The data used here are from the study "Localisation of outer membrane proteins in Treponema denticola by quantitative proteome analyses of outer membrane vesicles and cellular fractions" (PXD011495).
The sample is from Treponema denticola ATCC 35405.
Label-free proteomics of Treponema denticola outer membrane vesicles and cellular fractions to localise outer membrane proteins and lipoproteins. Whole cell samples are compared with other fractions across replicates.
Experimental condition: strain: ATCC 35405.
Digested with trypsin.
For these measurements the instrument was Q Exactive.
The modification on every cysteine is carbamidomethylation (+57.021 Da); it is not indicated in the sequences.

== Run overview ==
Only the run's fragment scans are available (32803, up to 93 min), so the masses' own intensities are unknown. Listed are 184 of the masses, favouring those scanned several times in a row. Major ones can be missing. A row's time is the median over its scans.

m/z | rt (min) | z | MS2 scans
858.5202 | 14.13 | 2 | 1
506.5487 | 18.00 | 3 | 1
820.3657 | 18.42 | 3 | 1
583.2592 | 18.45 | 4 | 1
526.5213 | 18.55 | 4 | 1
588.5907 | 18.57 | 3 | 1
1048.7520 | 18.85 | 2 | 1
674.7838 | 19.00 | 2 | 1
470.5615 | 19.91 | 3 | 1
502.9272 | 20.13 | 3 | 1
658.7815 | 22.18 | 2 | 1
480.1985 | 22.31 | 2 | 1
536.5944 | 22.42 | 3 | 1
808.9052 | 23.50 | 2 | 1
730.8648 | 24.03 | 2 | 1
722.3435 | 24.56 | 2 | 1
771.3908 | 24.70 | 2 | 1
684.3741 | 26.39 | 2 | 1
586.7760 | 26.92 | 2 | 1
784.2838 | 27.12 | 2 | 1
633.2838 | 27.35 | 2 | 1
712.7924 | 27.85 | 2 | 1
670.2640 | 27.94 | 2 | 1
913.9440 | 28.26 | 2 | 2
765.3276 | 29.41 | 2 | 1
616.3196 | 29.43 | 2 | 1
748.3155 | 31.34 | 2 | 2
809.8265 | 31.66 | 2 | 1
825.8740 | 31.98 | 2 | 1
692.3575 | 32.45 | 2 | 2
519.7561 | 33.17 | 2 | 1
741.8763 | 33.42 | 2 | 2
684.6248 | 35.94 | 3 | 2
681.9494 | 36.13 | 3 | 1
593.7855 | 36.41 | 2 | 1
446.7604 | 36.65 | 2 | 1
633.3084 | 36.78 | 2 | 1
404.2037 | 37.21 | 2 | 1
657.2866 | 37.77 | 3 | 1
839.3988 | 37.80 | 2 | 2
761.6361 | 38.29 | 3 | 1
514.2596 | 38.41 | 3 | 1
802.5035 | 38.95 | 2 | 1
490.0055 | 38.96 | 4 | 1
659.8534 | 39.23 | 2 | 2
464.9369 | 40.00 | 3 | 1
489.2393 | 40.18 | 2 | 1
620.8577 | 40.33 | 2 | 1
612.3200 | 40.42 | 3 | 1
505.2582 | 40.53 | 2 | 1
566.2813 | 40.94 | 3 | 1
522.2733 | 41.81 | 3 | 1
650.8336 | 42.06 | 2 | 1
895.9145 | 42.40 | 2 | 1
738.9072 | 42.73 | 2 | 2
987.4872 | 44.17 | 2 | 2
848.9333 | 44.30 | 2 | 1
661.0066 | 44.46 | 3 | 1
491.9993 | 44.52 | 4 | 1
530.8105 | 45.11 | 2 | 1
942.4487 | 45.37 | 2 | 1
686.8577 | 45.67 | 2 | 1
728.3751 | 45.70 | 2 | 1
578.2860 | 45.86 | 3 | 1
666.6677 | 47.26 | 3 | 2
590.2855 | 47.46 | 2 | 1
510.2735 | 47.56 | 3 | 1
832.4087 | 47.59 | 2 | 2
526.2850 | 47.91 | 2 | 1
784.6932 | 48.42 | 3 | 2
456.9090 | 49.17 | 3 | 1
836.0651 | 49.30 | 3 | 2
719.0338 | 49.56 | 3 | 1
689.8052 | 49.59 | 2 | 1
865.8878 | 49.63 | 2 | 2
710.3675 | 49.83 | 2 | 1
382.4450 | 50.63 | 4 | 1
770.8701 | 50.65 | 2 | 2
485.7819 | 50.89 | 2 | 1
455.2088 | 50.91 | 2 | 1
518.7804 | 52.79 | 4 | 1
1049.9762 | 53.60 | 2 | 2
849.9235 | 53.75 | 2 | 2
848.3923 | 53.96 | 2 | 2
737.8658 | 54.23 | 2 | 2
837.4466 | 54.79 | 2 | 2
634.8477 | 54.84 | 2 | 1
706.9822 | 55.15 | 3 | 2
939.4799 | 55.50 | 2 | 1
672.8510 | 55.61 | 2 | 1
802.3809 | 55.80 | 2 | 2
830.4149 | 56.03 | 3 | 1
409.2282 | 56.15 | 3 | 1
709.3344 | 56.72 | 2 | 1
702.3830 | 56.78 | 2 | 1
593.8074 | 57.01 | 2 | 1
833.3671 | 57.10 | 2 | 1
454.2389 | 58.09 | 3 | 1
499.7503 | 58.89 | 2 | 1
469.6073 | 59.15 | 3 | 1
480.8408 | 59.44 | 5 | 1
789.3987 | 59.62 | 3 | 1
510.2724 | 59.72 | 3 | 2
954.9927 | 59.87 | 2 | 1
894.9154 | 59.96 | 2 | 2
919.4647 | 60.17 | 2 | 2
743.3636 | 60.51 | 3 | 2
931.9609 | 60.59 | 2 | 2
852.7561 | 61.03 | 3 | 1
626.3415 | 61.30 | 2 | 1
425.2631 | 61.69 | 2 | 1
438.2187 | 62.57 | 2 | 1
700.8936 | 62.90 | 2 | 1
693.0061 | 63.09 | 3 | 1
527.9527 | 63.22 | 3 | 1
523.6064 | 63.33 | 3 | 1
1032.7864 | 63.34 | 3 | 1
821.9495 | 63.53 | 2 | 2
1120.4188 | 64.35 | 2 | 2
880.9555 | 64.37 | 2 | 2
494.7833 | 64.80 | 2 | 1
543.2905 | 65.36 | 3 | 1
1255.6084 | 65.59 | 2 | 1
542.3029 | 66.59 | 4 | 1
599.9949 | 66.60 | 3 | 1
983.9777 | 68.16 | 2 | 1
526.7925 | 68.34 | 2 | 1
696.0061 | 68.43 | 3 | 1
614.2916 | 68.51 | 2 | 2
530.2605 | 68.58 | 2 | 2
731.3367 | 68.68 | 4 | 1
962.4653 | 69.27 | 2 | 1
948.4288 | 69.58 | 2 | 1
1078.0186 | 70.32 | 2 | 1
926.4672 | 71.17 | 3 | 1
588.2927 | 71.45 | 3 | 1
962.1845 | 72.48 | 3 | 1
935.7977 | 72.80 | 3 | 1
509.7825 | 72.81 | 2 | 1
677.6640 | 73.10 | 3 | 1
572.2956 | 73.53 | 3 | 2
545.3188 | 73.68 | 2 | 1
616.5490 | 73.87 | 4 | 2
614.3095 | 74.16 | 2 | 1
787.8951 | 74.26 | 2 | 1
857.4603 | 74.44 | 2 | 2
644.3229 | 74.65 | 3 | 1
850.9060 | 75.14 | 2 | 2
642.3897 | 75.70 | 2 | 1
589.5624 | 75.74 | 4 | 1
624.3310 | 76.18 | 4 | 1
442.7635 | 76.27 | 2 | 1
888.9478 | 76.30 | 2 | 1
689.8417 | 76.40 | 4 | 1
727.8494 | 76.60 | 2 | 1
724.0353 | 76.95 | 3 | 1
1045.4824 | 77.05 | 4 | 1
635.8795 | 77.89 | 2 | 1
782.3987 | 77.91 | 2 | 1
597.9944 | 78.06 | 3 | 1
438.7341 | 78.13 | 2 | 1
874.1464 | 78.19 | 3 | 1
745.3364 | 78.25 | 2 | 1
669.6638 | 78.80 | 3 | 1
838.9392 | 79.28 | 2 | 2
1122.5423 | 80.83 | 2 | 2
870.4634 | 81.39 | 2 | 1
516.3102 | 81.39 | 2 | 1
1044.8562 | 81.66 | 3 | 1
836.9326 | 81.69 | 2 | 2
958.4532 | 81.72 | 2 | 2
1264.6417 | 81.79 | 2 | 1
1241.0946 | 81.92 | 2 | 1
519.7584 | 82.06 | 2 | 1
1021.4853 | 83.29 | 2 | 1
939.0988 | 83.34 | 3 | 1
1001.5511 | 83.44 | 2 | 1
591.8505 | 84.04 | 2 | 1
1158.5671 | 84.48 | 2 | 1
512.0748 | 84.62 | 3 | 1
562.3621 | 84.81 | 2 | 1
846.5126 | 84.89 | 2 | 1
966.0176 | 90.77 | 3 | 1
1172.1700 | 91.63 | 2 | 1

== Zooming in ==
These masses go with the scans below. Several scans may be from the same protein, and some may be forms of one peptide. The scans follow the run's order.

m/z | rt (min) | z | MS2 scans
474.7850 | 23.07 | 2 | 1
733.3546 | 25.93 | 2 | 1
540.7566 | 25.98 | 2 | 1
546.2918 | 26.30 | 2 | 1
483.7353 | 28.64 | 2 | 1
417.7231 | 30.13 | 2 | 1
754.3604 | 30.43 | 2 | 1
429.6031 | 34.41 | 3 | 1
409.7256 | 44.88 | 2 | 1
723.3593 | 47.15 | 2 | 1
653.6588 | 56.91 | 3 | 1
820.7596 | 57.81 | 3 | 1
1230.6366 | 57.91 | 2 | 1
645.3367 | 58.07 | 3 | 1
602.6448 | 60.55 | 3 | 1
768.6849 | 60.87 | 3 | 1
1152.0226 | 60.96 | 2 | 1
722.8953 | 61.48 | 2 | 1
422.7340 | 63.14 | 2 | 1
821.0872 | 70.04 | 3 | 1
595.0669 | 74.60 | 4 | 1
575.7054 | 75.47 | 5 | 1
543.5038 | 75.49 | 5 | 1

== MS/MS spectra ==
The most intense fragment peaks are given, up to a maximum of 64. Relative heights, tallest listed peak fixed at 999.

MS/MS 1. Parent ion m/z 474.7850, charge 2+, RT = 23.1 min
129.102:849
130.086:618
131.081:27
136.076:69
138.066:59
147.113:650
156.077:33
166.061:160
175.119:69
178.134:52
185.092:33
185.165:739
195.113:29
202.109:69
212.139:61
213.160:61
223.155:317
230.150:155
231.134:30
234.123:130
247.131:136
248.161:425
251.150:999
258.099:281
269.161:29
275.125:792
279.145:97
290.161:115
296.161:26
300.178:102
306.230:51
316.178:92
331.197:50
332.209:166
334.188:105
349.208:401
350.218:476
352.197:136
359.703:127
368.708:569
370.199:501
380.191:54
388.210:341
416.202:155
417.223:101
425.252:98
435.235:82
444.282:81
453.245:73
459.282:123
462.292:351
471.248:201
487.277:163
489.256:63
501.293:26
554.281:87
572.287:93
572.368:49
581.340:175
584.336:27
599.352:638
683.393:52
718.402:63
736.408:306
Fragment matches: 147.113 -> y1 +K | 248.161 -> y2 +T | 349.208 -> y3 +T | 462.292 -> y4 +L | 599.352 -> y5 +H | 300.178 -> y5 2+ | 736.408 -> y6 +H | 368.708 -> y6 2+ | 425.252 -> y7 2+ +L | 213.160 -> b2 +VL | 350.218 -> b3 +H | 487.277 -> b4 +H | 129.102 -> y1-H2O | 130.086 -> y1-NH3 | 230.150 -> y2-H2O | 231.134 -> y2-NH3 | 331.197 -> y3-H2O | 444.282 -> y4-H2O | 581.340 -> y5-H2O | 718.402 -> y6-H2O | 359.703 -> y6-H2O 2+ | 332.209 -> b3-H2O | 683.393 -> b6-H2O | 185.165 -> a2 | 459.282 -> a4 | 223.155 -> int. LH-CO | 247.131 -> int. HH-CO | 251.150 -> int. LH | 275.125 -> int. HH | 334.188 -> int. HLT-H2O | 352.197 -> int. HLT | 388.210 -> int. LHH | 453.245 -> int. HLTT | 489.256 -> int. HHLT | 501.293 -> int. LHHL
Possible peptides:
1. VLHHLTTK (99%)
From: Cytoplasmic filament protein A (cfpA, Q73PF7)

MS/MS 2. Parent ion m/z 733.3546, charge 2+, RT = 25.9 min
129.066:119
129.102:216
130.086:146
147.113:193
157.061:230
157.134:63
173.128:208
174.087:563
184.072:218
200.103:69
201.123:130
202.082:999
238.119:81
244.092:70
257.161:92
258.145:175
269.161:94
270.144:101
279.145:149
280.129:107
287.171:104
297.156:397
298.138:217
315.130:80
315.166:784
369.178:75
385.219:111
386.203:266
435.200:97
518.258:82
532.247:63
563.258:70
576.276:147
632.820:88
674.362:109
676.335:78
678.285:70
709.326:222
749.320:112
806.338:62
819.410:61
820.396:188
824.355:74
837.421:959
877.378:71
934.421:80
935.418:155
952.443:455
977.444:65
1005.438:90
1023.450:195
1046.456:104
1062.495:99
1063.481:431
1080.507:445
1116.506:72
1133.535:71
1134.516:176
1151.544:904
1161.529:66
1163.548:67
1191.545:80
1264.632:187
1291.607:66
Fragment matches: 147.113 -> y1 +K | 518.258 -> y4 +DQQ | 674.362 -> y5 +R | 837.421 -> y6 +Y | 952.443 -> y7 +D | 1080.507 -> y8 +Q | 1151.544 -> y9 +A | 576.276 -> y9 2+ | 1264.632 -> y10 +L | 632.820 -> y10 2+ | 676.335 -> y11 2+ +S | 202.082 -> b2 +NS | 315.166 -> b3 +L | 386.203 -> b4 +A | 1063.481 -> b9 | 532.247 -> b9 2+ | 1191.545 -> b10 +Q | 129.102 -> y1-H2O | 130.086 -> y1-NH3 | 257.161 -> y2-H2O | 258.145 -> y2-NH3 | 385.219 -> y3-H2O | 819.410 -> y6-H2O | 820.396 -> y6-NH3 | 935.418 -> y7-NH3 | 1062.495 -> y8-H2O | 1133.535 -> y9-H2O | 1134.516 -> y9-NH3 | 184.072 -> b2-H2O | 297.156 -> b3-H2O | 298.138 -> b3-NH3 | 369.178 -> b4-NH3 | 1046.456 -> b9-NH3 | 174.087 -> a2 | 287.171 -> a3 | 1163.548 -> a10 | 173.128 -> int. SL-CO | 200.103 -> int. AQ | 201.123 -> int. SL | 244.092 -> int. QD | 315.130 -> int. AQD | 435.200 -> int. DYR | 563.258 -> int. QDYR
Possible peptides:
1. NSLAQDYRDQQK (99%)
From: Cytoplasmic filament protein A (cfpA, Q73PF7)

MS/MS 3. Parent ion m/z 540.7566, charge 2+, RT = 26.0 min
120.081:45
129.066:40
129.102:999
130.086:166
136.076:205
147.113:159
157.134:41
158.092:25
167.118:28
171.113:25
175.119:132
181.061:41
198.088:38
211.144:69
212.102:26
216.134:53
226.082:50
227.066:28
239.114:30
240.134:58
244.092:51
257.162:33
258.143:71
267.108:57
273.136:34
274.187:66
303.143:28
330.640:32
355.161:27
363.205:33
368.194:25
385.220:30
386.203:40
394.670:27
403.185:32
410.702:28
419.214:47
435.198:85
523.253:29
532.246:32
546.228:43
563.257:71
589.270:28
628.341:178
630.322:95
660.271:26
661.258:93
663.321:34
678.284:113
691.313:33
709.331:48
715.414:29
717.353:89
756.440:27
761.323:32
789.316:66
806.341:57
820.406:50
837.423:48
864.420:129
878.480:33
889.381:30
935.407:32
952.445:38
Against scan 2, the neutral mass is about 385.20 Da lighter. The peaks in common include that scan's y1, y6 and y7. Shifted by that mass: scan 2's b9 to 678.284 (b5 here), b10 to 806.341 (b6 here).
Fragment matches: 147.113 -> y1 +K | 837.423 -> y6 | 419.214 -> y6 2+ | 952.445 -> y7 +D | 244.092 -> b2 +QD | 563.257 -> b4 +YR | 678.284 -> b5 +D | 806.341 -> b6 +Q | 129.102 -> y1-H2O | 130.086 -> y1-NH3 | 257.162 -> y2-H2O | 258.143 -> y2-NH3 | 385.220 -> y3-H2O | 386.203 -> y3-NH3 | 410.702 -> y6-NH3 2+ | 226.082 -> b2-H2O | 227.066 -> b2-NH3 | 546.228 -> b4-NH3 | 660.271 -> b5-H2O | 661.258 -> b5-NH3 | 330.640 -> b5-H2O 2+ | 789.316 -> b6-NH3 | 394.670 -> b6-H2O 2+ | 532.246 -> precursor-NH3 2+ | 435.198 -> int. DYR | 136.076 -> Imm-Y
Possible peptides:
1. QDYRDQQK (99%)
From: Cytoplasmic filament protein A (cfpA, Q73PF7)

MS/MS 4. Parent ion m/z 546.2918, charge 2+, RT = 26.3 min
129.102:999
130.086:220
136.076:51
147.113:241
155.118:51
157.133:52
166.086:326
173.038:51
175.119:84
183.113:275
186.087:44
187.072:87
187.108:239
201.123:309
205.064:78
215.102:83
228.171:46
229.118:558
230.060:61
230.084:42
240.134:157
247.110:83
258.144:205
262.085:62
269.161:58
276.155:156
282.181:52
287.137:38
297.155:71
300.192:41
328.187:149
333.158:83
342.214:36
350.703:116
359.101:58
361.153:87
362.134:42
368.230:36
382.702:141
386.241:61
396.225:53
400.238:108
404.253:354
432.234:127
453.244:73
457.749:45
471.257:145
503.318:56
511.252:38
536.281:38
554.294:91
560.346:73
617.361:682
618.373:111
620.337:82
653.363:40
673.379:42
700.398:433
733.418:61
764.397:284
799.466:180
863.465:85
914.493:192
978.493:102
Fragment matches: 147.113 -> y1 +K | 276.155 -> y2 +E | 404.253 -> y3 +K | 503.318 -> y4 +V | 560.346 -> y5 +G | 617.361 -> y6 +G | 764.397 -> y7 +M[+15.9949] | 382.702 -> y7 2+ | 863.465 -> y8 +V | 432.234 -> y8 2+ | 978.493 -> y9 +D | 229.118 -> b2 +LD | 328.187 -> b3 +V | 129.102 -> y1-H2O | 130.086 -> y1-NH3 | 258.144 -> y2-H2O | 386.241 -> y3-H2O | 700.398 -> y7-CH4SO | 350.703 -> y7-CH4SO 2+ | 799.466 -> y8-CH4SO | 400.238 -> y8-CH4SO 2+ | 914.493 -> y9-CH4SO | 201.123 -> a2 | 300.192 -> a3 | 187.108 -> int. DV-CO | 205.064 -> int. M[+15.9949]G | 215.102 -> int. DV | 228.171 -> int. VK | 247.110 -> int. VM[+15.9949] | 262.085 -> int. M[+15.9949]GG | 342.214 -> int. GGVK | 361.153 -> int. VM[+15.9949]GG
Possible peptides:
1. LDVM[+15.9949]GGVKEK (99%)
From: Cytoplasmic filament protein A (cfpA, Q73PF7)

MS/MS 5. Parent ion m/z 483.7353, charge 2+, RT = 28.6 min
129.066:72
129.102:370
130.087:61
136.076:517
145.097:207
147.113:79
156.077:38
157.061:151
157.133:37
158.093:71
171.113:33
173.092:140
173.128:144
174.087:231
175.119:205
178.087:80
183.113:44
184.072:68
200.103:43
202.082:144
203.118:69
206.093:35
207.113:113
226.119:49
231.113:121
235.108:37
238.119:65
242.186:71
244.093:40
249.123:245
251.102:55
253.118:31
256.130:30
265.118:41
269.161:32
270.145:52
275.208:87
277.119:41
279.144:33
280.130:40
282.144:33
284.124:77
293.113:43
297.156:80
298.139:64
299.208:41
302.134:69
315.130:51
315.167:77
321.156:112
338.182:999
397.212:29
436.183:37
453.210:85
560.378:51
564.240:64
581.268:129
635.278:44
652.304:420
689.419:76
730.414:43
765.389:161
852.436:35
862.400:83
Relative to scan 2, this peptide measures about 499.24 Da lighter. Recurring here: that scan's b2 and b3. Shifted by that mass: that scan's y5 to 175.119 (y1 here), y6 to 338.182 (y2 here), y7 to 453.210 (y3 here), y8 to 581.268 (y4 here), y9 to 652.304 (y5 here).
Fragment matches: 175.119 -> y1 +R | 338.182 -> y2 +Y | 453.210 -> y3 +D | 581.268 -> y4 +Q | 652.304 -> y5 +A | 765.389 -> y6 +L | 202.082 -> b2 +NS | 315.167 -> b3 +L | 158.093 -> y1-NH3 | 321.156 -> y2-NH3 | 436.183 -> y3-NH3 | 564.240 -> y4-NH3 | 635.278 -> y5-NH3 | 184.072 -> b2-H2O | 297.156 -> b3-H2O | 298.139 -> b3-NH3 | 174.087 -> a2 | 200.103 -> int. AQ | 244.093 -> int. QD | 315.130 -> int. AQD | 136.076 -> Imm-Y
Possible peptides:
1. NSLAQDYR (99%)
From: Cytoplasmic filament protein A (cfpA, Q73PF7)

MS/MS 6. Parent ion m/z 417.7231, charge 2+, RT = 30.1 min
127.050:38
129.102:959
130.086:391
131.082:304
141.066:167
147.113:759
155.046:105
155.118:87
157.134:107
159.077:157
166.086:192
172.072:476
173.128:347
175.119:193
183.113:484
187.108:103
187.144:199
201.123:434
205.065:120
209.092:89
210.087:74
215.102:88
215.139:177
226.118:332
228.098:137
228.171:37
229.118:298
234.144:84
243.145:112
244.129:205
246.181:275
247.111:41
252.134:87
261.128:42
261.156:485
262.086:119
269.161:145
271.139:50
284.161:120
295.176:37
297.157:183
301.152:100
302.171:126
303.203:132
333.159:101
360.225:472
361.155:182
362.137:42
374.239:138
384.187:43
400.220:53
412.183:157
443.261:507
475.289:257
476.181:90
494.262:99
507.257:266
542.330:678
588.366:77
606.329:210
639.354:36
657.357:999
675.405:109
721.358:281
Compared with scan 4, this peptide measures about 257.14 Da lighter. The peaks in common include that scan's b2 and y1. Moved by the same mass: that scan's y4 to 246.181 (y2 here), y5 to 303.203 (y3 here), y6 to 360.225 (y4 here), y7 to 507.257 (y5 here), y8 to 606.329 (y6 here).
Fragment matches: 147.113 -> y1 +K | 246.181 -> y2 +V | 303.203 -> y3 +G | 360.225 -> y4 +G | 507.257 -> y5 +M[+15.9949] | 606.329 -> y6 +V | 721.358 -> y7 +D | 229.118 -> b2 +LD | 129.102 -> y1-H2O | 130.086 -> y1-NH3 | 228.171 -> y2-H2O | 443.261 -> y5-CH4SO | 542.330 -> y6-CH4SO | 657.357 -> y7-CH4SO | 201.123 -> a2 | 262.086 -> int. M[+15.9949]GG | 361.155 -> int. VM[+15.9949]GG | 362.137 -> int. DVM[+15.9949]
Possible peptides:
1. LDVM[+15.9949]GGVK (99%)
From: Cytoplasmic filament protein A (cfpA, Q73PF7)

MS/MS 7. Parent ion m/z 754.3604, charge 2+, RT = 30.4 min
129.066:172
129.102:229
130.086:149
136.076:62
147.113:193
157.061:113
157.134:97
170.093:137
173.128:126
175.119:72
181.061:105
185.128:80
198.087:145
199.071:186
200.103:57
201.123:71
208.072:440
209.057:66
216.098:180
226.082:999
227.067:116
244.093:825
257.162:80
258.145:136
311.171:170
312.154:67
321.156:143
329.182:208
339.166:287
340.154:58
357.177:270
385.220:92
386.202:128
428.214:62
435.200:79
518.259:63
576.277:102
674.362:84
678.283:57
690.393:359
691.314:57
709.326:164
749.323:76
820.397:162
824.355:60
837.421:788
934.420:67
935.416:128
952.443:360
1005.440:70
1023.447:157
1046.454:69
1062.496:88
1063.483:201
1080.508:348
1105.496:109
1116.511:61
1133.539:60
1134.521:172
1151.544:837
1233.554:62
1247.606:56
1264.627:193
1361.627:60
Compared with scan 2, this peptide measures about 42.01 Da heavier. The peaks in common include scan 2's y4, y5, y6, y7, y8, y9, y9 2+ and y10. Moved by the same mass: scan 2's b2 to 244.093, b3 to 357.177, b4 to 428.214, b9 to 1105.496, b10 to 1233.554.
Fragment matches: 147.113 -> y1 +K | 518.259 -> y4 +DQQ | 674.362 -> y5 +R | 837.421 -> y6 +Y | 952.443 -> y7 +D | 1080.508 -> y8 +Q | 1151.544 -> y9 +A | 576.277 -> y9 2+ | 1264.627 -> y10 +L | 157.061 -> b1 +[+42.0106]-N | 244.093 -> b2 +S | 357.177 -> b3 +L | 428.214 -> b4 +A | 1105.496 -> b9 | 1233.554 -> b10 +Q | 129.102 -> y1-H2O | 130.086 -> y1-NH3 | 257.162 -> y2-H2O | 258.145 -> y2-NH3 | 385.220 -> y3-H2O | 386.202 -> y3-NH3 | 820.397 -> y6-NH3 | 935.416 -> y7-NH3 | 1062.496 -> y8-H2O | 1063.483 -> y8-NH3 | 1133.539 -> y9-H2O | 1134.521 -> y9-NH3 | 1247.606 -> y10-NH3 | 226.082 -> b2-H2O | 227.067 -> b2-NH3 | 339.166 -> b3-H2O | 340.154 -> b3-NH3 | 129.066 -> a1 | 216.098 -> a2 | 329.182 -> a3 | 157.134 -> int. LA-CO | 173.128 -> int. SL-CO | 185.128 -> int. LA | 200.103 -> int. AQ | 201.123 -> int. SL | 435.200 -> int. DYR | 136.076 -> Imm-Y
Possible peptides:
1. [+42.0106]-NSLAQDYRDQQK (90%)
From: Cytoplasmic filament protein A (cfpA, Q73PF7)

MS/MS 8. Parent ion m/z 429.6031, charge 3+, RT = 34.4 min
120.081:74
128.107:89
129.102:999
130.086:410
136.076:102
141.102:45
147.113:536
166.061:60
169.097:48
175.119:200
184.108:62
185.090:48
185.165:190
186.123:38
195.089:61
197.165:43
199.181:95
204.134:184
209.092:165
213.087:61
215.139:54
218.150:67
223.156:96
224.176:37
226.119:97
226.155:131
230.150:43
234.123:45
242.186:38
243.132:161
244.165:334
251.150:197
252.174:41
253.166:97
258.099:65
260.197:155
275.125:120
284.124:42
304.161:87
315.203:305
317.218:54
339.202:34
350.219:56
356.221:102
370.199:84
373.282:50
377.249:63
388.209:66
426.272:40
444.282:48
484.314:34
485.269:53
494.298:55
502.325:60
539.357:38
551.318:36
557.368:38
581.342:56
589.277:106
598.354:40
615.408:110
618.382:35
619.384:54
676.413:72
Fragment matches: 147.113 -> y1 +K | 244.165 -> y2 +P | 350.219 -> b3 +VLH | 129.102 -> y1-H2O | 130.086 -> y1-NH3 | 226.155 -> y2-H2O | 185.165 -> a2 | 388.209 -> int. LHH | 444.282 -> int. LTTK
Possible peptides:
1. VLHHLTTKLPK (90%)
From: Cytoplasmic filament protein A (cfpA, Q73PF7)

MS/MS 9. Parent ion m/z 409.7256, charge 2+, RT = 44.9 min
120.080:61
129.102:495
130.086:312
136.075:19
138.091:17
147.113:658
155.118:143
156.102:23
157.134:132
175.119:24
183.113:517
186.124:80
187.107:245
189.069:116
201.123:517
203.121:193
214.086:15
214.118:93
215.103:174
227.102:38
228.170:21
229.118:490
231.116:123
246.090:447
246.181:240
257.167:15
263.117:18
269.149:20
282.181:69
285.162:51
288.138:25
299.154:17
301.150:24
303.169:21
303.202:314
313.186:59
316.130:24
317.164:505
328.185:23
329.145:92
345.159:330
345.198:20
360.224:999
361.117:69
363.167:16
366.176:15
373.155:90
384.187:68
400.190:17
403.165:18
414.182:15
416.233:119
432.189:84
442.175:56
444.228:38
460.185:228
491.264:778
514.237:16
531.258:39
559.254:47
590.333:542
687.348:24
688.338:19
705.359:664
Compared with scan 6, the neutral mass is about 16.00 Da lighter. Shared peaks include that scan's b2, y1, y2, y3 and y4. Moved by the same mass: scan 6's y5 to 491.264, y6 to 590.333, y7 to 705.359.
Fragment matches: 147.113 -> y1 +K | 246.181 -> y2 +V | 303.202 -> y3 +G | 360.224 -> y4 +G | 491.264 -> y5 +M | 590.333 -> y6 +V | 705.359 -> y7 +D | 229.118 -> b2 +LD | 328.185 -> b3 +V | 129.102 -> y1-H2O | 130.086 -> y1-NH3 | 228.170 -> y2-H2O | 687.348 -> y7-H2O | 688.338 -> y7-NH3 | 201.123 -> a2 | 187.107 -> int. DV-CO | 189.069 -> int. MG | 203.121 -> int. VM-CO | 214.118 -> int. GGV | 215.103 -> int. DV | 231.116 -> int. VM | 246.090 -> int. MGG | 288.138 -> int. VMG | 345.159 -> int. VMGG | 403.165 -> int. DVMG
Possible peptides:
1. LDVMGGVK (99%)
From: Cytoplasmic filament protein A (cfpA, Q73PF7)

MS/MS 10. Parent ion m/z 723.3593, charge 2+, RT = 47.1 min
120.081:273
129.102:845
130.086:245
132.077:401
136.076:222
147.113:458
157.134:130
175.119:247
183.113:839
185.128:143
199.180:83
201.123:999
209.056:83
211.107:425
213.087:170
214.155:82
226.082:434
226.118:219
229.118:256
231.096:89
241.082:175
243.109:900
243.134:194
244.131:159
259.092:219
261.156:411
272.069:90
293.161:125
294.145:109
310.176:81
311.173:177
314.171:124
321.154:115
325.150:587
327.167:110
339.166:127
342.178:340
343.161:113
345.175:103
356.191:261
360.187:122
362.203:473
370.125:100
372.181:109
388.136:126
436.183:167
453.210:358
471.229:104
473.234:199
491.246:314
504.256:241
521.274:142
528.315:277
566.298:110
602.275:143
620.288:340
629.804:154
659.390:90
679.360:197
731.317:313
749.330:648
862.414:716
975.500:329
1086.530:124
Fragment matches: 147.113 -> y1 +K | 261.156 -> y2 +N | 362.203 -> y3 +T | 491.246 -> y4 +E | 620.288 -> y5 +E | 749.330 -> y6 +E | 862.414 -> y7 +I | 975.500 -> y8 +L | 229.118 -> b2 +EV | 343.161 -> b3 +N | 129.102 -> y1-H2O | 130.086 -> y1-NH3 | 244.131 -> y2-NH3 | 345.175 -> y3-NH3 | 473.234 -> y4-H2O | 602.275 -> y5-H2O | 731.317 -> y6-H2O | 1086.530 -> y9-NH3 | 211.107 -> b2-H2O | 325.150 -> b3-H2O | 453.210 -> b4-H2O | 566.298 -> b5-H2O | 201.123 -> a2 | 213.087 -> int. ET-H2O | 231.096 -> int. ET | 241.082 -> int. EE-H2O | 243.109 -> int. NQ | 243.134 -> int. IE | 259.092 -> int. EE | 342.178 -> int. VNQ | 356.191 -> int. NQL | 370.125 -> int. EEE-H2O | 388.136 -> int. EEE
Possible peptides:
1. EVNQLIEEETNK (99%)
From: Cytoplasmic filament protein A (cfpA, Q73PF7)

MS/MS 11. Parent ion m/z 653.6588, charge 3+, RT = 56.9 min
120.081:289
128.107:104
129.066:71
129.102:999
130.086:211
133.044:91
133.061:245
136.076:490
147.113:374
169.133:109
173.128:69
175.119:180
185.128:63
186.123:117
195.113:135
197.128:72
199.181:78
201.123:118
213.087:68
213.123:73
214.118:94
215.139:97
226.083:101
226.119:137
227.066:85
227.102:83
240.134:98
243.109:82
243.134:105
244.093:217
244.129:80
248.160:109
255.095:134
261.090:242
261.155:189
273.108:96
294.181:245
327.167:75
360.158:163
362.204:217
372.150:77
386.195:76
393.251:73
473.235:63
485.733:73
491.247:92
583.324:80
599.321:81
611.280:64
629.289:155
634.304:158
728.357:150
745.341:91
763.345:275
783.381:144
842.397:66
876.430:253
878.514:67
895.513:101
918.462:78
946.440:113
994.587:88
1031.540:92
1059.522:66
Compared with scan 10, the neutral mass is about 513.25 Da heavier. Shared peaks include scan 10's y1, y2, y3 and y4.
Fragment matches: 147.113 -> y1 +K | 261.155 -> y2 +N | 362.204 -> y3 +T | 491.247 -> y4 +E | 634.304 -> y5 +E[+14.0157] | 763.345 -> y6 +E | 876.430 -> y7 +I | 244.093 -> b2 +DQ | 372.150 -> b3 +Q | 629.289 -> b5 +KE | 728.357 -> b6 +V | 842.397 -> b7 +N | 485.733 -> b8 2+ +Q | 129.102 -> y1-H2O | 130.086 -> y1-NH3 | 244.129 -> y2-NH3 | 473.235 -> y4-H2O | 745.341 -> y6-H2O | 226.083 -> b2-H2O | 227.066 -> b2-NH3 | 611.280 -> b5-H2O
Possible peptides:
1. DQQKEVNQLIEE[+14.0157]ETNK (85%)
2. none of these (15%)
From: Cytoplasmic filament protein A (cfpA, Q73PF7)

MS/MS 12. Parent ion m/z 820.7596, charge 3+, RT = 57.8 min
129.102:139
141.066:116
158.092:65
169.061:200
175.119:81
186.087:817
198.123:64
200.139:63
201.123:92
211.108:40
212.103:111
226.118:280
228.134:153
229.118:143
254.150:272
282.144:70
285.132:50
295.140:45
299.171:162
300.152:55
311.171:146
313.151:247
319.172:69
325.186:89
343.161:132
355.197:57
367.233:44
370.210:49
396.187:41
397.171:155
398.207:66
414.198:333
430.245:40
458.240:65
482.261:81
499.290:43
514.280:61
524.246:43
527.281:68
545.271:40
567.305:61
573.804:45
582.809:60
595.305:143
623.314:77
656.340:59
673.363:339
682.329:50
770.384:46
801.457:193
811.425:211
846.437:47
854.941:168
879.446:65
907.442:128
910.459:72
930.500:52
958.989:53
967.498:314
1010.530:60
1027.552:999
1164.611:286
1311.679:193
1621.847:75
Fragment matches: 175.119 -> y1 +R | 319.172 -> y3 +GS | 673.363 -> y7 | 801.457 -> y8 +K | 930.500 -> y9 +E | 1027.552 -> y10 +P | 514.280 -> y10 2+ | 1164.611 -> y11 +H | 582.809 -> y11 2+ | 1311.679 -> y12 +F | 656.340 -> y12 2+ | 1621.847 -> y15 +PNV | 811.425 -> y15 2+ | 854.941 -> y16 2+ +S | 967.498 -> y18 2+ +PQ | 186.087 -> b2 +AN | 299.171 -> b3 +L | 414.198 -> b4 +D | 527.281 -> b5 +L | 1010.530 -> y10-NH3 | 573.804 -> y11-H2O 2+ | 910.459 -> y17-NH3 2+ | 958.989 -> y18-NH3 2+ | 169.061 -> b2-NH3 | 282.144 -> b3-NH3 | 396.187 -> b4-H2O | 397.171 -> b4-NH3 | 158.092 -> a2 | 499.290 -> a5 | 198.123 -> int. PQ-CO | 200.139 -> int. NL-CO | 201.123 -> int. LD-CO | 212.103 -> int. PN | 226.118 -> int. PQ | 228.134 -> int. NL | 229.118 -> int. LD | 295.140 -> int. PQS-H2O | 311.171 -> int. PNV | 313.151 -> int. PQS | 343.161 -> int. NLD | 355.197 -> int. PEK | 458.240 -> int. PNVF | 524.246 -> int. PQSPN | 623.314 -> int. PQSPNV
Possible peptides:
1. ANLDLPQSPNVFHPEKPSAVGSR (99%)
From: Cytoplasmic filament protein A (cfpA, Q73PF7)

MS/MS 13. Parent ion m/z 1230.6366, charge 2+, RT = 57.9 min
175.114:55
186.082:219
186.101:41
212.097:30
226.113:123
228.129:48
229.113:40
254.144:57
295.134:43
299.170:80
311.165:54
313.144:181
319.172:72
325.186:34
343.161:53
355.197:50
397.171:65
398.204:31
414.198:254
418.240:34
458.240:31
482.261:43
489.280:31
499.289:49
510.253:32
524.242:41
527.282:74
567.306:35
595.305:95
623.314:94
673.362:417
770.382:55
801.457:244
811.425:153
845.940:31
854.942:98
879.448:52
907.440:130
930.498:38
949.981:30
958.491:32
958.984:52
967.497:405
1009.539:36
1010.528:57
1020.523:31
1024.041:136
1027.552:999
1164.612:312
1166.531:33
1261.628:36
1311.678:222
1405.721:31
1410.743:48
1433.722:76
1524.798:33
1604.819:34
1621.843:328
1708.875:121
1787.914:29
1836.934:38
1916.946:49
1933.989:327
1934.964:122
Same neutral mass as scan 12, in a different charge state and at about the same time. The peaks in common include that scan's y9, y10, y11, y12, y15, y15 2+, y16 2+ and y18 2+.
Fragment matches: 319.172 -> y3 +GSR | 418.240 -> y4 +V | 489.280 -> y5 +A | 673.362 -> y7 +PS | 801.457 -> y8 +K | 930.498 -> y9 +E | 1027.552 -> y10 +P | 1164.612 -> y11 +H | 1311.678 -> y12 +F | 1410.743 -> y13 +V | 1524.798 -> y14 +N | 1621.843 -> y15 +P | 811.425 -> y15 2+ | 1708.875 -> y16 +S | 854.942 -> y16 2+ | 1836.934 -> y17 +Q | 1933.989 -> y18 +P | 967.497 -> y18 2+ | 1024.041 -> y19 2+ +L | 299.170 -> b3 +ANL | 414.198 -> b4 +D | 527.282 -> b5 +L | 1433.722 -> b13 | 1787.914 -> b16 +PEK | 1009.539 -> y10-H2O | 1010.528 -> y10-NH3 | 1604.819 -> y15-NH3 | 845.940 -> y16-H2O 2+ | 1916.946 -> y18-NH3 | 958.491 -> y18-H2O 2+ | 958.984 -> y18-NH3 2+ | 397.171 -> b4-NH3 | 510.253 -> b5-NH3 | 499.289 -> a5 | 1405.721 -> a13 | 343.161 -> int. NLD | 355.197 -> int. PEK | 398.204 -> int. SPNV | 458.240 -> int. PNVF | 524.242 -> int. PQSPN | 623.314 -> int. PQSPNV
Possible peptides:
1. ANLDLPQSPNVFHPEKPSAVGSR (99%)
From: Cytoplasmic filament protein A (cfpA, Q73PF7)

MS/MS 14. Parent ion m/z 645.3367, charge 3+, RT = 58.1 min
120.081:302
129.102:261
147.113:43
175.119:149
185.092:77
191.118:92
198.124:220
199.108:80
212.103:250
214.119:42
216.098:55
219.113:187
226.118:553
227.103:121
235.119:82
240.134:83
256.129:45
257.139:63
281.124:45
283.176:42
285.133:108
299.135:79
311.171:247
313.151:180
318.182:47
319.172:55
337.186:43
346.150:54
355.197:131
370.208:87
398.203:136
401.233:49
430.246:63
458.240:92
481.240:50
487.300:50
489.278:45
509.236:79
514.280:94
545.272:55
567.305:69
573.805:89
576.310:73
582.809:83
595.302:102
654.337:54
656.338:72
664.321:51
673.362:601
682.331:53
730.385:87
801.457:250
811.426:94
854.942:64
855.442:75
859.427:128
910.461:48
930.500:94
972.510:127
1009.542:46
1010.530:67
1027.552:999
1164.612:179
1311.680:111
Compared with scan 12, the neutral mass is about 526.27 Da lighter. Shared peaks include that scan's y10, y10 2+, y11, y11 2+, y12, y12 2+, y15 2+ and y16 2+.
Fragment matches: 175.119 -> y1 +R | 319.172 -> y3 +GS | 489.278 -> y5 +AV | 576.310 -> y6 +S | 673.362 -> y7 +P | 337.186 -> y7 2+ | 801.457 -> y8 +K | 401.233 -> y8 2+ | 930.500 -> y9 +E | 1027.552 -> y10 +P | 514.280 -> y10 2+ | 1164.612 -> y11 +H | 582.809 -> y11 2+ | 1311.680 -> y12 +F | 656.338 -> y12 2+ | 811.426 -> y15 2+ +PNV | 854.942 -> y16 2+ +S | 226.118 -> b2 +PQ | 313.151 -> b3 +S | 1009.542 -> y10-H2O | 1010.530 -> y10-NH3 | 573.805 -> y11-H2O 2+ | 910.461 -> y17-NH3 2+ | 198.124 -> a2 | 185.092 -> int. SP | 199.108 -> int. PE-CO | 212.103 -> int. PN | 214.119 -> int. NV | 216.098 -> int. QS | 227.103 -> int. PE | 235.119 -> int. HP | 256.129 -> int. PSA | 257.139 -> int. FH-CO | 281.124 -> int. SPN-H2O | 285.133 -> int. FH | 299.135 -> int. SPN | 311.171 -> int. PNV | 355.197 -> int. PEK | 398.203 -> int. SPNV | 458.240 -> int. PNVF | 595.302 -> int. PNVFH | 120.081 -> Imm-F | 855.442 -> y16 2+ isotope
Possible peptides:
1. PQSPNVFHPEKPSAVGSR (99%)
From: Cytoplasmic filament protein A (cfpA, Q73PF7)

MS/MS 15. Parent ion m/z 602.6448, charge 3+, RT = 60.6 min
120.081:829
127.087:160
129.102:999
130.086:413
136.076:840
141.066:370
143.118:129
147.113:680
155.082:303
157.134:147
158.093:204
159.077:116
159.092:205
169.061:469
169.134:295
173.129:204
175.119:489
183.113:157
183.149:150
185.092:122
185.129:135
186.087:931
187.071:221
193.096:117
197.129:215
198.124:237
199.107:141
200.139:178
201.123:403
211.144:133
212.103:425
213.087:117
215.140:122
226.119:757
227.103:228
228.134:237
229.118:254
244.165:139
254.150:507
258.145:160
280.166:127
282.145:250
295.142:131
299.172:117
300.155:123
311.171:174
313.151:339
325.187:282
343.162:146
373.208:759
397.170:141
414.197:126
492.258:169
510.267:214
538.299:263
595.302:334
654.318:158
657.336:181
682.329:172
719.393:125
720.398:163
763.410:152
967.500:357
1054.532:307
Relative to scan 12, the neutral mass is about 654.34 Da lighter. The peaks in common include scan 12's b2, b3 and b4. Moved by the same mass: that scan's y8 to 147.113 (y1 here), y10 to 373.208 (y3 here), y11 to 510.267 (y4 here), y12 to 657.336 (y5 here), y15 to 967.500 (y8 here).
Fragment matches: 147.113 -> y1 +K | 373.208 -> y3 +PE | 510.267 -> y4 +H | 657.336 -> y5 +F | 967.500 -> y8 +PNV | 1054.532 -> y9 +S | 186.087 -> b2 +AN | 299.172 -> b3 +L | 414.197 -> b4 +D | 129.102 -> y1-H2O | 130.086 -> y1-NH3 | 258.145 -> y2-H2O | 492.258 -> y4-H2O | 169.061 -> b2-NH3 | 282.145 -> b3-NH3 | 397.170 -> b4-NH3 | 158.093 -> a2 | 295.142 -> int. PQS-H2O | 311.171 -> int. PNV | 313.151 -> int. PQS | 343.162 -> int. NLD | 595.302 -> int. PNVFH | 120.081 -> Imm-F
Possible peptides:
1. ANLDLPQSPNVFHPEK (99%)
From: Cytoplasmic filament protein A (cfpA, Q73PF7)

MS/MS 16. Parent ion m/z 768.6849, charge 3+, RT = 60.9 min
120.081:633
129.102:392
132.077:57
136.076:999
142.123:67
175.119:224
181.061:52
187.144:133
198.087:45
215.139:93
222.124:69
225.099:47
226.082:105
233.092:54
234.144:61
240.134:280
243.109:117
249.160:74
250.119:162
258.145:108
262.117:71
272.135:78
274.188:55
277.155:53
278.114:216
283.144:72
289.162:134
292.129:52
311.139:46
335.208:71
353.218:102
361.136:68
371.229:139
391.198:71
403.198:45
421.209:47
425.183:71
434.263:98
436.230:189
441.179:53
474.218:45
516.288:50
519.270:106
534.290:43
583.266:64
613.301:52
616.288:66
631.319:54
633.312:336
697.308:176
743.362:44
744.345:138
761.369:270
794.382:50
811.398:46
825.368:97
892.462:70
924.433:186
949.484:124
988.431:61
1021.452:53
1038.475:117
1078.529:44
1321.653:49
Fragment matches: 175.119 -> y1 +R | 289.162 -> y2 +N | 436.230 -> y3 +F | 583.266 -> y4 +M[+15.9949] | 697.308 -> y5 +N | 825.368 -> y6 +Q | 988.431 -> y7 +Y | 258.145 -> b2 +EK | 371.229 -> b3 +L | 534.290 -> b4 +Y | 811.398 -> b6 +NY | 272.135 -> y2-NH3 | 519.270 -> y4-CH4SO | 633.312 -> y5-CH4SO | 761.369 -> y6-CH4SO | 924.433 -> y7-CH4SO | 1038.475 -> y8-CH4SO | 240.134 -> b2-H2O | 353.218 -> b3-H2O | 243.109 -> int. NQ | 249.160 -> int. LY-CO | 250.119 -> int. YN-CO | 262.117 -> int. FN | 277.155 -> int. LY | 278.114 -> int. YN | 283.144 -> int. YF-CO | 292.129 -> int. YQ | 311.139 -> int. YF | 391.198 -> int. LYN | 425.183 -> int. NYF | 441.179 -> int. YNY | 120.081 -> Imm-F | 136.076 -> Imm-Y
Possible peptides:
1. EKLYNYFNQNYQNM[+15.9949]FNR via the M+2 peak (98%)
From: Cytoplasmic filament protein A (cfpA, Q73PF7)

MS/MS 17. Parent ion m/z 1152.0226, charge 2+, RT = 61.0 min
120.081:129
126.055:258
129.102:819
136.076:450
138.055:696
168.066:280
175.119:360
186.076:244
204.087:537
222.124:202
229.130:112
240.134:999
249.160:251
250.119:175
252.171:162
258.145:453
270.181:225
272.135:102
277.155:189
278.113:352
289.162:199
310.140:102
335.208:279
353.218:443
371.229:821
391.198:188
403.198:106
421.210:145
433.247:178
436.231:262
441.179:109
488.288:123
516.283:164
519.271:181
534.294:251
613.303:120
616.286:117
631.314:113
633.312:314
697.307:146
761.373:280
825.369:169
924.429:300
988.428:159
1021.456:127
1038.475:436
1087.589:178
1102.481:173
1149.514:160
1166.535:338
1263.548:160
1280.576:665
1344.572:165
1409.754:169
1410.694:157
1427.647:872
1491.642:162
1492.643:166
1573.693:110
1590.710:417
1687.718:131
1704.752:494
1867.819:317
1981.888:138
Fragment matches: 175.119 -> y1 +R | 289.162 -> y2 +N | 436.231 -> y3 +F | 697.307 -> y5 +NM[+15.9949] | 825.369 -> y6 +Q | 988.428 -> y7 +Y | 1102.481 -> y8 +N | 1344.572 -> y10 +NQ | 1491.642 -> y11 +F | 258.145 -> b2 +EK | 371.229 -> b3 +L | 534.294 -> b4 +Y | 272.135 -> y2-NH3 | 519.271 -> y4-CH4SO | 633.312 -> y5-CH4SO | 761.373 -> y6-CH4SO | 924.429 -> y7-CH4SO | 1038.475 -> y8-CH4SO | 1166.535 -> y9-CH4SO | 1280.576 -> y10-CH4SO | 1427.647 -> y11-CH4SO | 1590.710 -> y12-CH4SO | 1704.752 -> y13-CH4SO | 1867.819 -> y14-CH4SO | 240.134 -> b2-H2O | 353.218 -> b3-H2O | 516.283 -> b4-H2O | 631.314 -> b5-NH3 | 391.198 -> int. LYN | 441.179 -> int. YNY | 120.081 -> Imm-F | 136.076 -> Imm-Y | 1492.643 -> y11 isotope
Possible peptides:
1. EKLYNYFNQNYQNM[+15.9949]FNR via the M+1 peak (98%)
From: Cytoplasmic filament protein A (cfpA, Q73PF7)

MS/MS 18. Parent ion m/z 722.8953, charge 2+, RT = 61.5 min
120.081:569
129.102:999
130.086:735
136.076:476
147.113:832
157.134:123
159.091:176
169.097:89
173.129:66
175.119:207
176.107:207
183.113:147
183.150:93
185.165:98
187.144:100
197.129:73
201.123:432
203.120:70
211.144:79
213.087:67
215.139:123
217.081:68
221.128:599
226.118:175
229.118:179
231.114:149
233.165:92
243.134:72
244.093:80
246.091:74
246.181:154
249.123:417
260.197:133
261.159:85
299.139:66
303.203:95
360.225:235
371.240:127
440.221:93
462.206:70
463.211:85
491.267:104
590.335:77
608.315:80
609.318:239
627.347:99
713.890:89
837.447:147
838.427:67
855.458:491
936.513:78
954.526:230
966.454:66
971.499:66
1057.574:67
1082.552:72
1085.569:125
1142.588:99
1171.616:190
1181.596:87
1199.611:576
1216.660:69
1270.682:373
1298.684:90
Compared with scan 9, the neutral mass is about 626.34 Da heavier. Shared peaks include that scan's y1, y2, y3, y4, y5 and y6. Moved by the same mass: scan 9's b2 to 855.458 (b7 here), b3 to 954.526 (b8 here).
Fragment matches: 147.113 -> y1 +K | 246.181 -> y2 +V | 303.203 -> y3 +G | 360.225 -> y4 +G | 491.267 -> y5 +M | 590.335 -> y6 +V | 229.118 -> b2 +EV | 627.347 -> b5 +LER | 855.458 -> b7 +LD | 954.526 -> b8 +V | 1085.569 -> b9 +M | 1142.588 -> b10 +G | 1199.611 -> b11 +G | 1298.684 -> b12 +V | 129.102 -> y1-H2O | 130.086 -> y1-NH3 | 837.447 -> b7-H2O | 838.427 -> b7-NH3 | 936.513 -> b8-H2O | 1181.596 -> b11-H2O | 201.123 -> a2 | 1057.574 -> a9 | 1171.616 -> a11 | 1270.682 -> a12 | 713.890 -> precursor-H2O 2+ | 203.120 -> int. VM-CO | 215.139 -> int. LE-CO | 231.114 -> int. VM | 243.134 -> int. LE | 246.091 -> int. MGG
Possible peptides:
1. EVLERLDVMGGVK (99%)
From: Cytoplasmic filament protein A (cfpA, Q73PF7)

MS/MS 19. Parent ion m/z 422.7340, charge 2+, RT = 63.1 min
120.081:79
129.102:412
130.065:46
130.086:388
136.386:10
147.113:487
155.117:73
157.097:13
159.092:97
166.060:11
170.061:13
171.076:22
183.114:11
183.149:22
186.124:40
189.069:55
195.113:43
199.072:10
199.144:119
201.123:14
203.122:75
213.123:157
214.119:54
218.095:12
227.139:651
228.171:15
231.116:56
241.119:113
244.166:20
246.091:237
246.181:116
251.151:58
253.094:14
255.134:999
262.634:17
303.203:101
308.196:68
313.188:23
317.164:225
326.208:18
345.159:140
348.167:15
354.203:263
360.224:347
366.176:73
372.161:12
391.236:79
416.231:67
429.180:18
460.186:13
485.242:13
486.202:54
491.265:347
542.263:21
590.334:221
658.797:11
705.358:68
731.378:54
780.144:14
Relative to scan 9, the neutral mass is about 26.02 Da heavier. Recurring here: that scan's y1, y2, y3, y4, y5, y6 and y7. Shifted by that mass: that scan's b2 to 255.134, b3 to 354.203.
Fragment matches: 147.113 -> y1 +K | 246.181 -> y2 +V | 303.203 -> y3 +G | 360.224 -> y4 +G | 491.265 -> y5 +M | 590.334 -> y6 +V | 705.358 -> y7 +D | 255.134 -> b2 +[+26.0157]-LD | 354.203 -> b3 +V | 485.242 -> b4 +M | 542.263 -> b5 +G | 129.102 -> y1-H2O | 130.086 -> y1-NH3 | 228.171 -> y2-H2O | 227.139 -> a2 | 326.208 -> a3 | 157.097 -> int. GV | 189.069 -> int. MG | 203.122 -> int. VM-CO | 214.119 -> int. GGV | 231.116 -> int. VM | 246.091 -> int. MGG | 345.159 -> int. VMGG
Possible peptides:
1. [+26.0157]-LDVMGGVK (90%)
From: Cytoplasmic filament protein A (cfpA, Q73PF7)

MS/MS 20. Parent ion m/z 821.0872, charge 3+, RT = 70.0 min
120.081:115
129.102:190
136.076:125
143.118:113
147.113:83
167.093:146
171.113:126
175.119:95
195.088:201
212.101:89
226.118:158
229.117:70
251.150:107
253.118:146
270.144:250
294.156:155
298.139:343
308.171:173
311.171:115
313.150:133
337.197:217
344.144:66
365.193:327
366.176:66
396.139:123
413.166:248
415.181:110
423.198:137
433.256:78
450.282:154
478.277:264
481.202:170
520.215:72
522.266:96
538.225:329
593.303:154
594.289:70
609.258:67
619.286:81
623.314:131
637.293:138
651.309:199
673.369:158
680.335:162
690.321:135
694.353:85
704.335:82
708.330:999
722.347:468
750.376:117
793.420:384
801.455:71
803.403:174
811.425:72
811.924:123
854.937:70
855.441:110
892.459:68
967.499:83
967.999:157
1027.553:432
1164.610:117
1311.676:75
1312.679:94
Relative to scan 13, this peptide measures about 0.98 Da heavier. The peaks in common include that scan's y7, y8, y10, y11, y12, y15 2+, y16 2+ and y18 2+. Shifted by that mass: scan 13's b4 to 415.181.
Fragment matches: 175.119 -> y1 +R | 673.369 -> y7 | 801.455 -> y8 +K | 1027.553 -> y10 +PE | 1164.610 -> y11 +H | 1311.676 -> y12 +F | 811.425 -> y15 2+ +PNV | 854.937 -> y16 2+ +S | 967.499 -> y18 2+ +PQ | 415.181 -> b4 | 120.081 -> Imm-F | 811.924 -> y15 2+ isotope | 855.441 -> y16 2+ isotope | 967.999 -> y18 2+ isotope | 1312.679 -> y12 isotope
Possible peptides:
1. AN[+0.9840]LDLPQSPNVFHPEKPSAVGSR (85%)
2. none of these (15%)
From: Cytoplasmic filament protein A (cfpA, Q73PF7)

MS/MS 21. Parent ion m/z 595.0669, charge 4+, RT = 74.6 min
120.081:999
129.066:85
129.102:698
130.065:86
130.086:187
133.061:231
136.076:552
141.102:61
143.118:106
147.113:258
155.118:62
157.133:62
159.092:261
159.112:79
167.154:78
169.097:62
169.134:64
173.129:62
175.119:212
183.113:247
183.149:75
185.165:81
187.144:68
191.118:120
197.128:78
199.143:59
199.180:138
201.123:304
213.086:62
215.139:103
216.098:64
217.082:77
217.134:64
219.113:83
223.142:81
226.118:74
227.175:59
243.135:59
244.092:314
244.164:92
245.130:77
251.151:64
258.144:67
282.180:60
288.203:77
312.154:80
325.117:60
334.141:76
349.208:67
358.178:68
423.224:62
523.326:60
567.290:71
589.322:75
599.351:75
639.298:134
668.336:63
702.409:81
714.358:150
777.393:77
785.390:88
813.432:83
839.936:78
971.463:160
Fragment matches: 147.113 -> y1 +K | 349.208 -> y3 +TT | 599.351 -> y5 +HL | 839.936 -> y14 2+ | 129.102 -> y1-H2O | 130.086 -> y1-NH3 | 201.123 -> a2
Possible peptides:
1. EVN[+0.9840]QLIEEETNKVLHHLTTK via the M+1 peak (40%)
2. EVNQ[+0.9840]LIEEETNKVLHHLTTK via the M+1 peak (10%)
3. none of these (50%)
From: Cytoplasmic filament protein A (cfpA, Q73PF7), if the peptide is right

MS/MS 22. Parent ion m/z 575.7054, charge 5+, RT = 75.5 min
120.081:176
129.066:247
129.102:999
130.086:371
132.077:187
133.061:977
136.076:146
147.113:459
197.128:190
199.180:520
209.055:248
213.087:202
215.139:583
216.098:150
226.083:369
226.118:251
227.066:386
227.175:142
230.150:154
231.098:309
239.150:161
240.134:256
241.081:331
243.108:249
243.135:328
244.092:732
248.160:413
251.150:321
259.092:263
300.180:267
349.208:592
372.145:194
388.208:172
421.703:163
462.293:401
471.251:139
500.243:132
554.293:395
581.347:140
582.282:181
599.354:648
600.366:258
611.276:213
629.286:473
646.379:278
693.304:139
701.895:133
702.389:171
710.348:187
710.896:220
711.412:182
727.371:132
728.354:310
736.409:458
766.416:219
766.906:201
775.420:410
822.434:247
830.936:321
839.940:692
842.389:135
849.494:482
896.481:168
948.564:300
Relative to scan 1, this peptide measures about 1925.94 Da heavier. The peaks in common include scan 1's y1, y2, y3, y4, y5, y5 2+ and y6.
Fragment matches: 147.113 -> y1 +K | 248.160 -> y2 +T | 349.208 -> y3 +T | 462.293 -> y4 +L | 599.354 -> y5 +H | 300.180 -> y5 2+ | 736.409 -> y6 +H | 849.494 -> y7 +L | 948.564 -> y8 +V | 646.379 -> y11 2+ +TNK | 710.896 -> y12 2+ +E | 775.420 -> y13 2+ +E | 839.940 -> y14 2+ +E | 896.481 -> y15 2+ +I | 244.092 -> b2 +DQ | 372.145 -> b3 +Q | 500.243 -> b4 +K | 629.286 -> b5 +E | 728.354 -> b6 +V | 842.389 -> b7 +N | 421.703 -> b7 2+ | 129.102 -> y1-H2O | 130.086 -> y1-NH3 | 230.150 -> y2-H2O | 581.347 -> y5-H2O | 701.895 -> y12-H2O 2+ | 702.389 -> y12-NH3 2+ | 766.416 -> y13-H2O 2+ | 766.906 -> y13-NH3 2+ | 830.936 -> y14-H2O 2+ | 226.083 -> b2-H2O | 227.066 -> b2-NH3 | 611.276 -> b5-H2O | 710.348 -> b6-H2O | 216.098 -> a2 | 197.128 -> int. LT-H2O | 199.180 -> int. LI-CO | 213.087 -> int. ET-H2O | 215.139 -> int. LT | 227.175 -> int. LI | 231.098 -> int. ET | 241.081 -> int. EE-H2O | 243.108 -> int. NQ | 243.135 -> int. IE | 251.150 -> int. LH | 259.092 -> int. EE | 388.208 -> int. LHH
Possible peptides:
1. DQQKEVNQLIEEETNKVLHHLTTK (99%)
From: Cytoplasmic filament protein A (cfpA, Q73PF7)

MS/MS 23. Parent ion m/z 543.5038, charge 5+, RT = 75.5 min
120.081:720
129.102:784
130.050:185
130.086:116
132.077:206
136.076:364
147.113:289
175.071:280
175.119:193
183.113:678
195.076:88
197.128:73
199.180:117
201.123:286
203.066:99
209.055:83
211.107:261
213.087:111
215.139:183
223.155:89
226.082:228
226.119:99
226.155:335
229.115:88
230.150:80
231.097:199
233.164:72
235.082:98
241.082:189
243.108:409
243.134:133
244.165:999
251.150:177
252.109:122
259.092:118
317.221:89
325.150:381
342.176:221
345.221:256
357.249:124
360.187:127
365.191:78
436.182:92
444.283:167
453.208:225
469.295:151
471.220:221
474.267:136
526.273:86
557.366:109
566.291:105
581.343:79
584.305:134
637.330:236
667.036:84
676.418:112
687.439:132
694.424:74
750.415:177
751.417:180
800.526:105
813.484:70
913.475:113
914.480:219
Fragment matches: 147.113 -> y1 +K | 244.165 -> y2 +P | 357.249 -> y3 +L | 687.439 -> y6 +TTK | 800.526 -> y7 +L | 469.295 -> y8 2+ +H | 471.220 -> b4 | 584.305 -> b5 +L | 129.102 -> y1-H2O | 130.086 -> y1-NH3 | 226.155 -> y2-H2O | 211.107 -> b2-H2O | 325.150 -> b3-H2O | 453.208 -> b4-H2O | 566.291 -> b5-H2O | 201.123 -> a2 | 342.176 -> int. VNQ | 444.283 -> int. LTTK
Possible peptides:
1. EVNQLIEEETNKVLHHLTTKLPK (90%)
From: Cytoplasmic filament protein A (cfpA, Q73PF7)
Probable co-eluting peptide: DSFLNHYIYEVAR (3+, m/z 542.94): 175.119 -> y1 | 203.066 -> b2 | 474.267 -> y4 | 637.330 -> y5 | 750.415 -> y6 | 913.475 -> y7

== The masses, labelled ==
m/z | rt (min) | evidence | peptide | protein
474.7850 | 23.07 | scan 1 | VLHHLTTK | cfpA
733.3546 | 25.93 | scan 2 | NSLAQDYRDQQK | cfpA
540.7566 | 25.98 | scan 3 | QDYRDQQK | cfpA
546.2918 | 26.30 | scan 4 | LDVM[+15.9949]GGVKEK | cfpA
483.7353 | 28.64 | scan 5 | NSLAQDYR | cfpA
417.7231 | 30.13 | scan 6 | LDVM[+15.9949]GGVK | cfpA
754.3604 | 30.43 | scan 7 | [+42.0106]-NSLAQDYRDQQK | cfpA
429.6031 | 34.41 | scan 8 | VLHHLTTKLPK | cfpA
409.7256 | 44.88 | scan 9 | LDVMGGVK | cfpA
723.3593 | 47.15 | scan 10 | EVNQLIEEETNK | cfpA
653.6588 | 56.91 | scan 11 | DQQKEVNQLIEE[+14.0157]ETNK | cfpA
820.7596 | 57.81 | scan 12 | ANLDLPQSPNVFHPEKPSAVGSR | cfpA
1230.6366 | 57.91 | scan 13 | ANLDLPQSPNVFHPEKPSAVGSR | cfpA
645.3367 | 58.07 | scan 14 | PQSPNVFHPEKPSAVGSR | cfpA
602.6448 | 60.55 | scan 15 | ANLDLPQSPNVFHPEK | cfpA
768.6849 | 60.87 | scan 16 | EKLYNYFNQNYQNM[+15.9949]FNR via the M+2 peak | cfpA
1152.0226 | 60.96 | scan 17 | EKLYNYFNQNYQNM[+15.9949]FNR via the M+1 peak | cfpA
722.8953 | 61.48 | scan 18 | EVLERLDVMGGVK | cfpA
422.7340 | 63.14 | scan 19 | [+26.0157]-LDVMGGVK | cfpA
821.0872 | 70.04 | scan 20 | AN[+0.9840]LDLPQSPNVFHPEKPSAVGSR | cfpA
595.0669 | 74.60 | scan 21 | EVN[+0.9840]QLIEEETNKVLHHLTTK via the M+1 peak (only a guess) | cfpA, if the peptide is right
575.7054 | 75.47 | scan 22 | DQQKEVNQLIEEETNKVLHHLTTK | cfpA
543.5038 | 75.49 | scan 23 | EVNQLIEEETNKVLHHLTTKLPK | cfpA

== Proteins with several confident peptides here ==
- Scans 1, 2, 3, 4, 5, 6, 7, 8, 9, 10, 11, 12, 13, 14, 15, 16, 17, 18, 19, 20, 22 and 23: 16 peptides of Cytoplasmic filament protein A (cfpA, Q73PF7). These scans cover residues 2-89 of its 682 residues. Scan 21 may belong here too.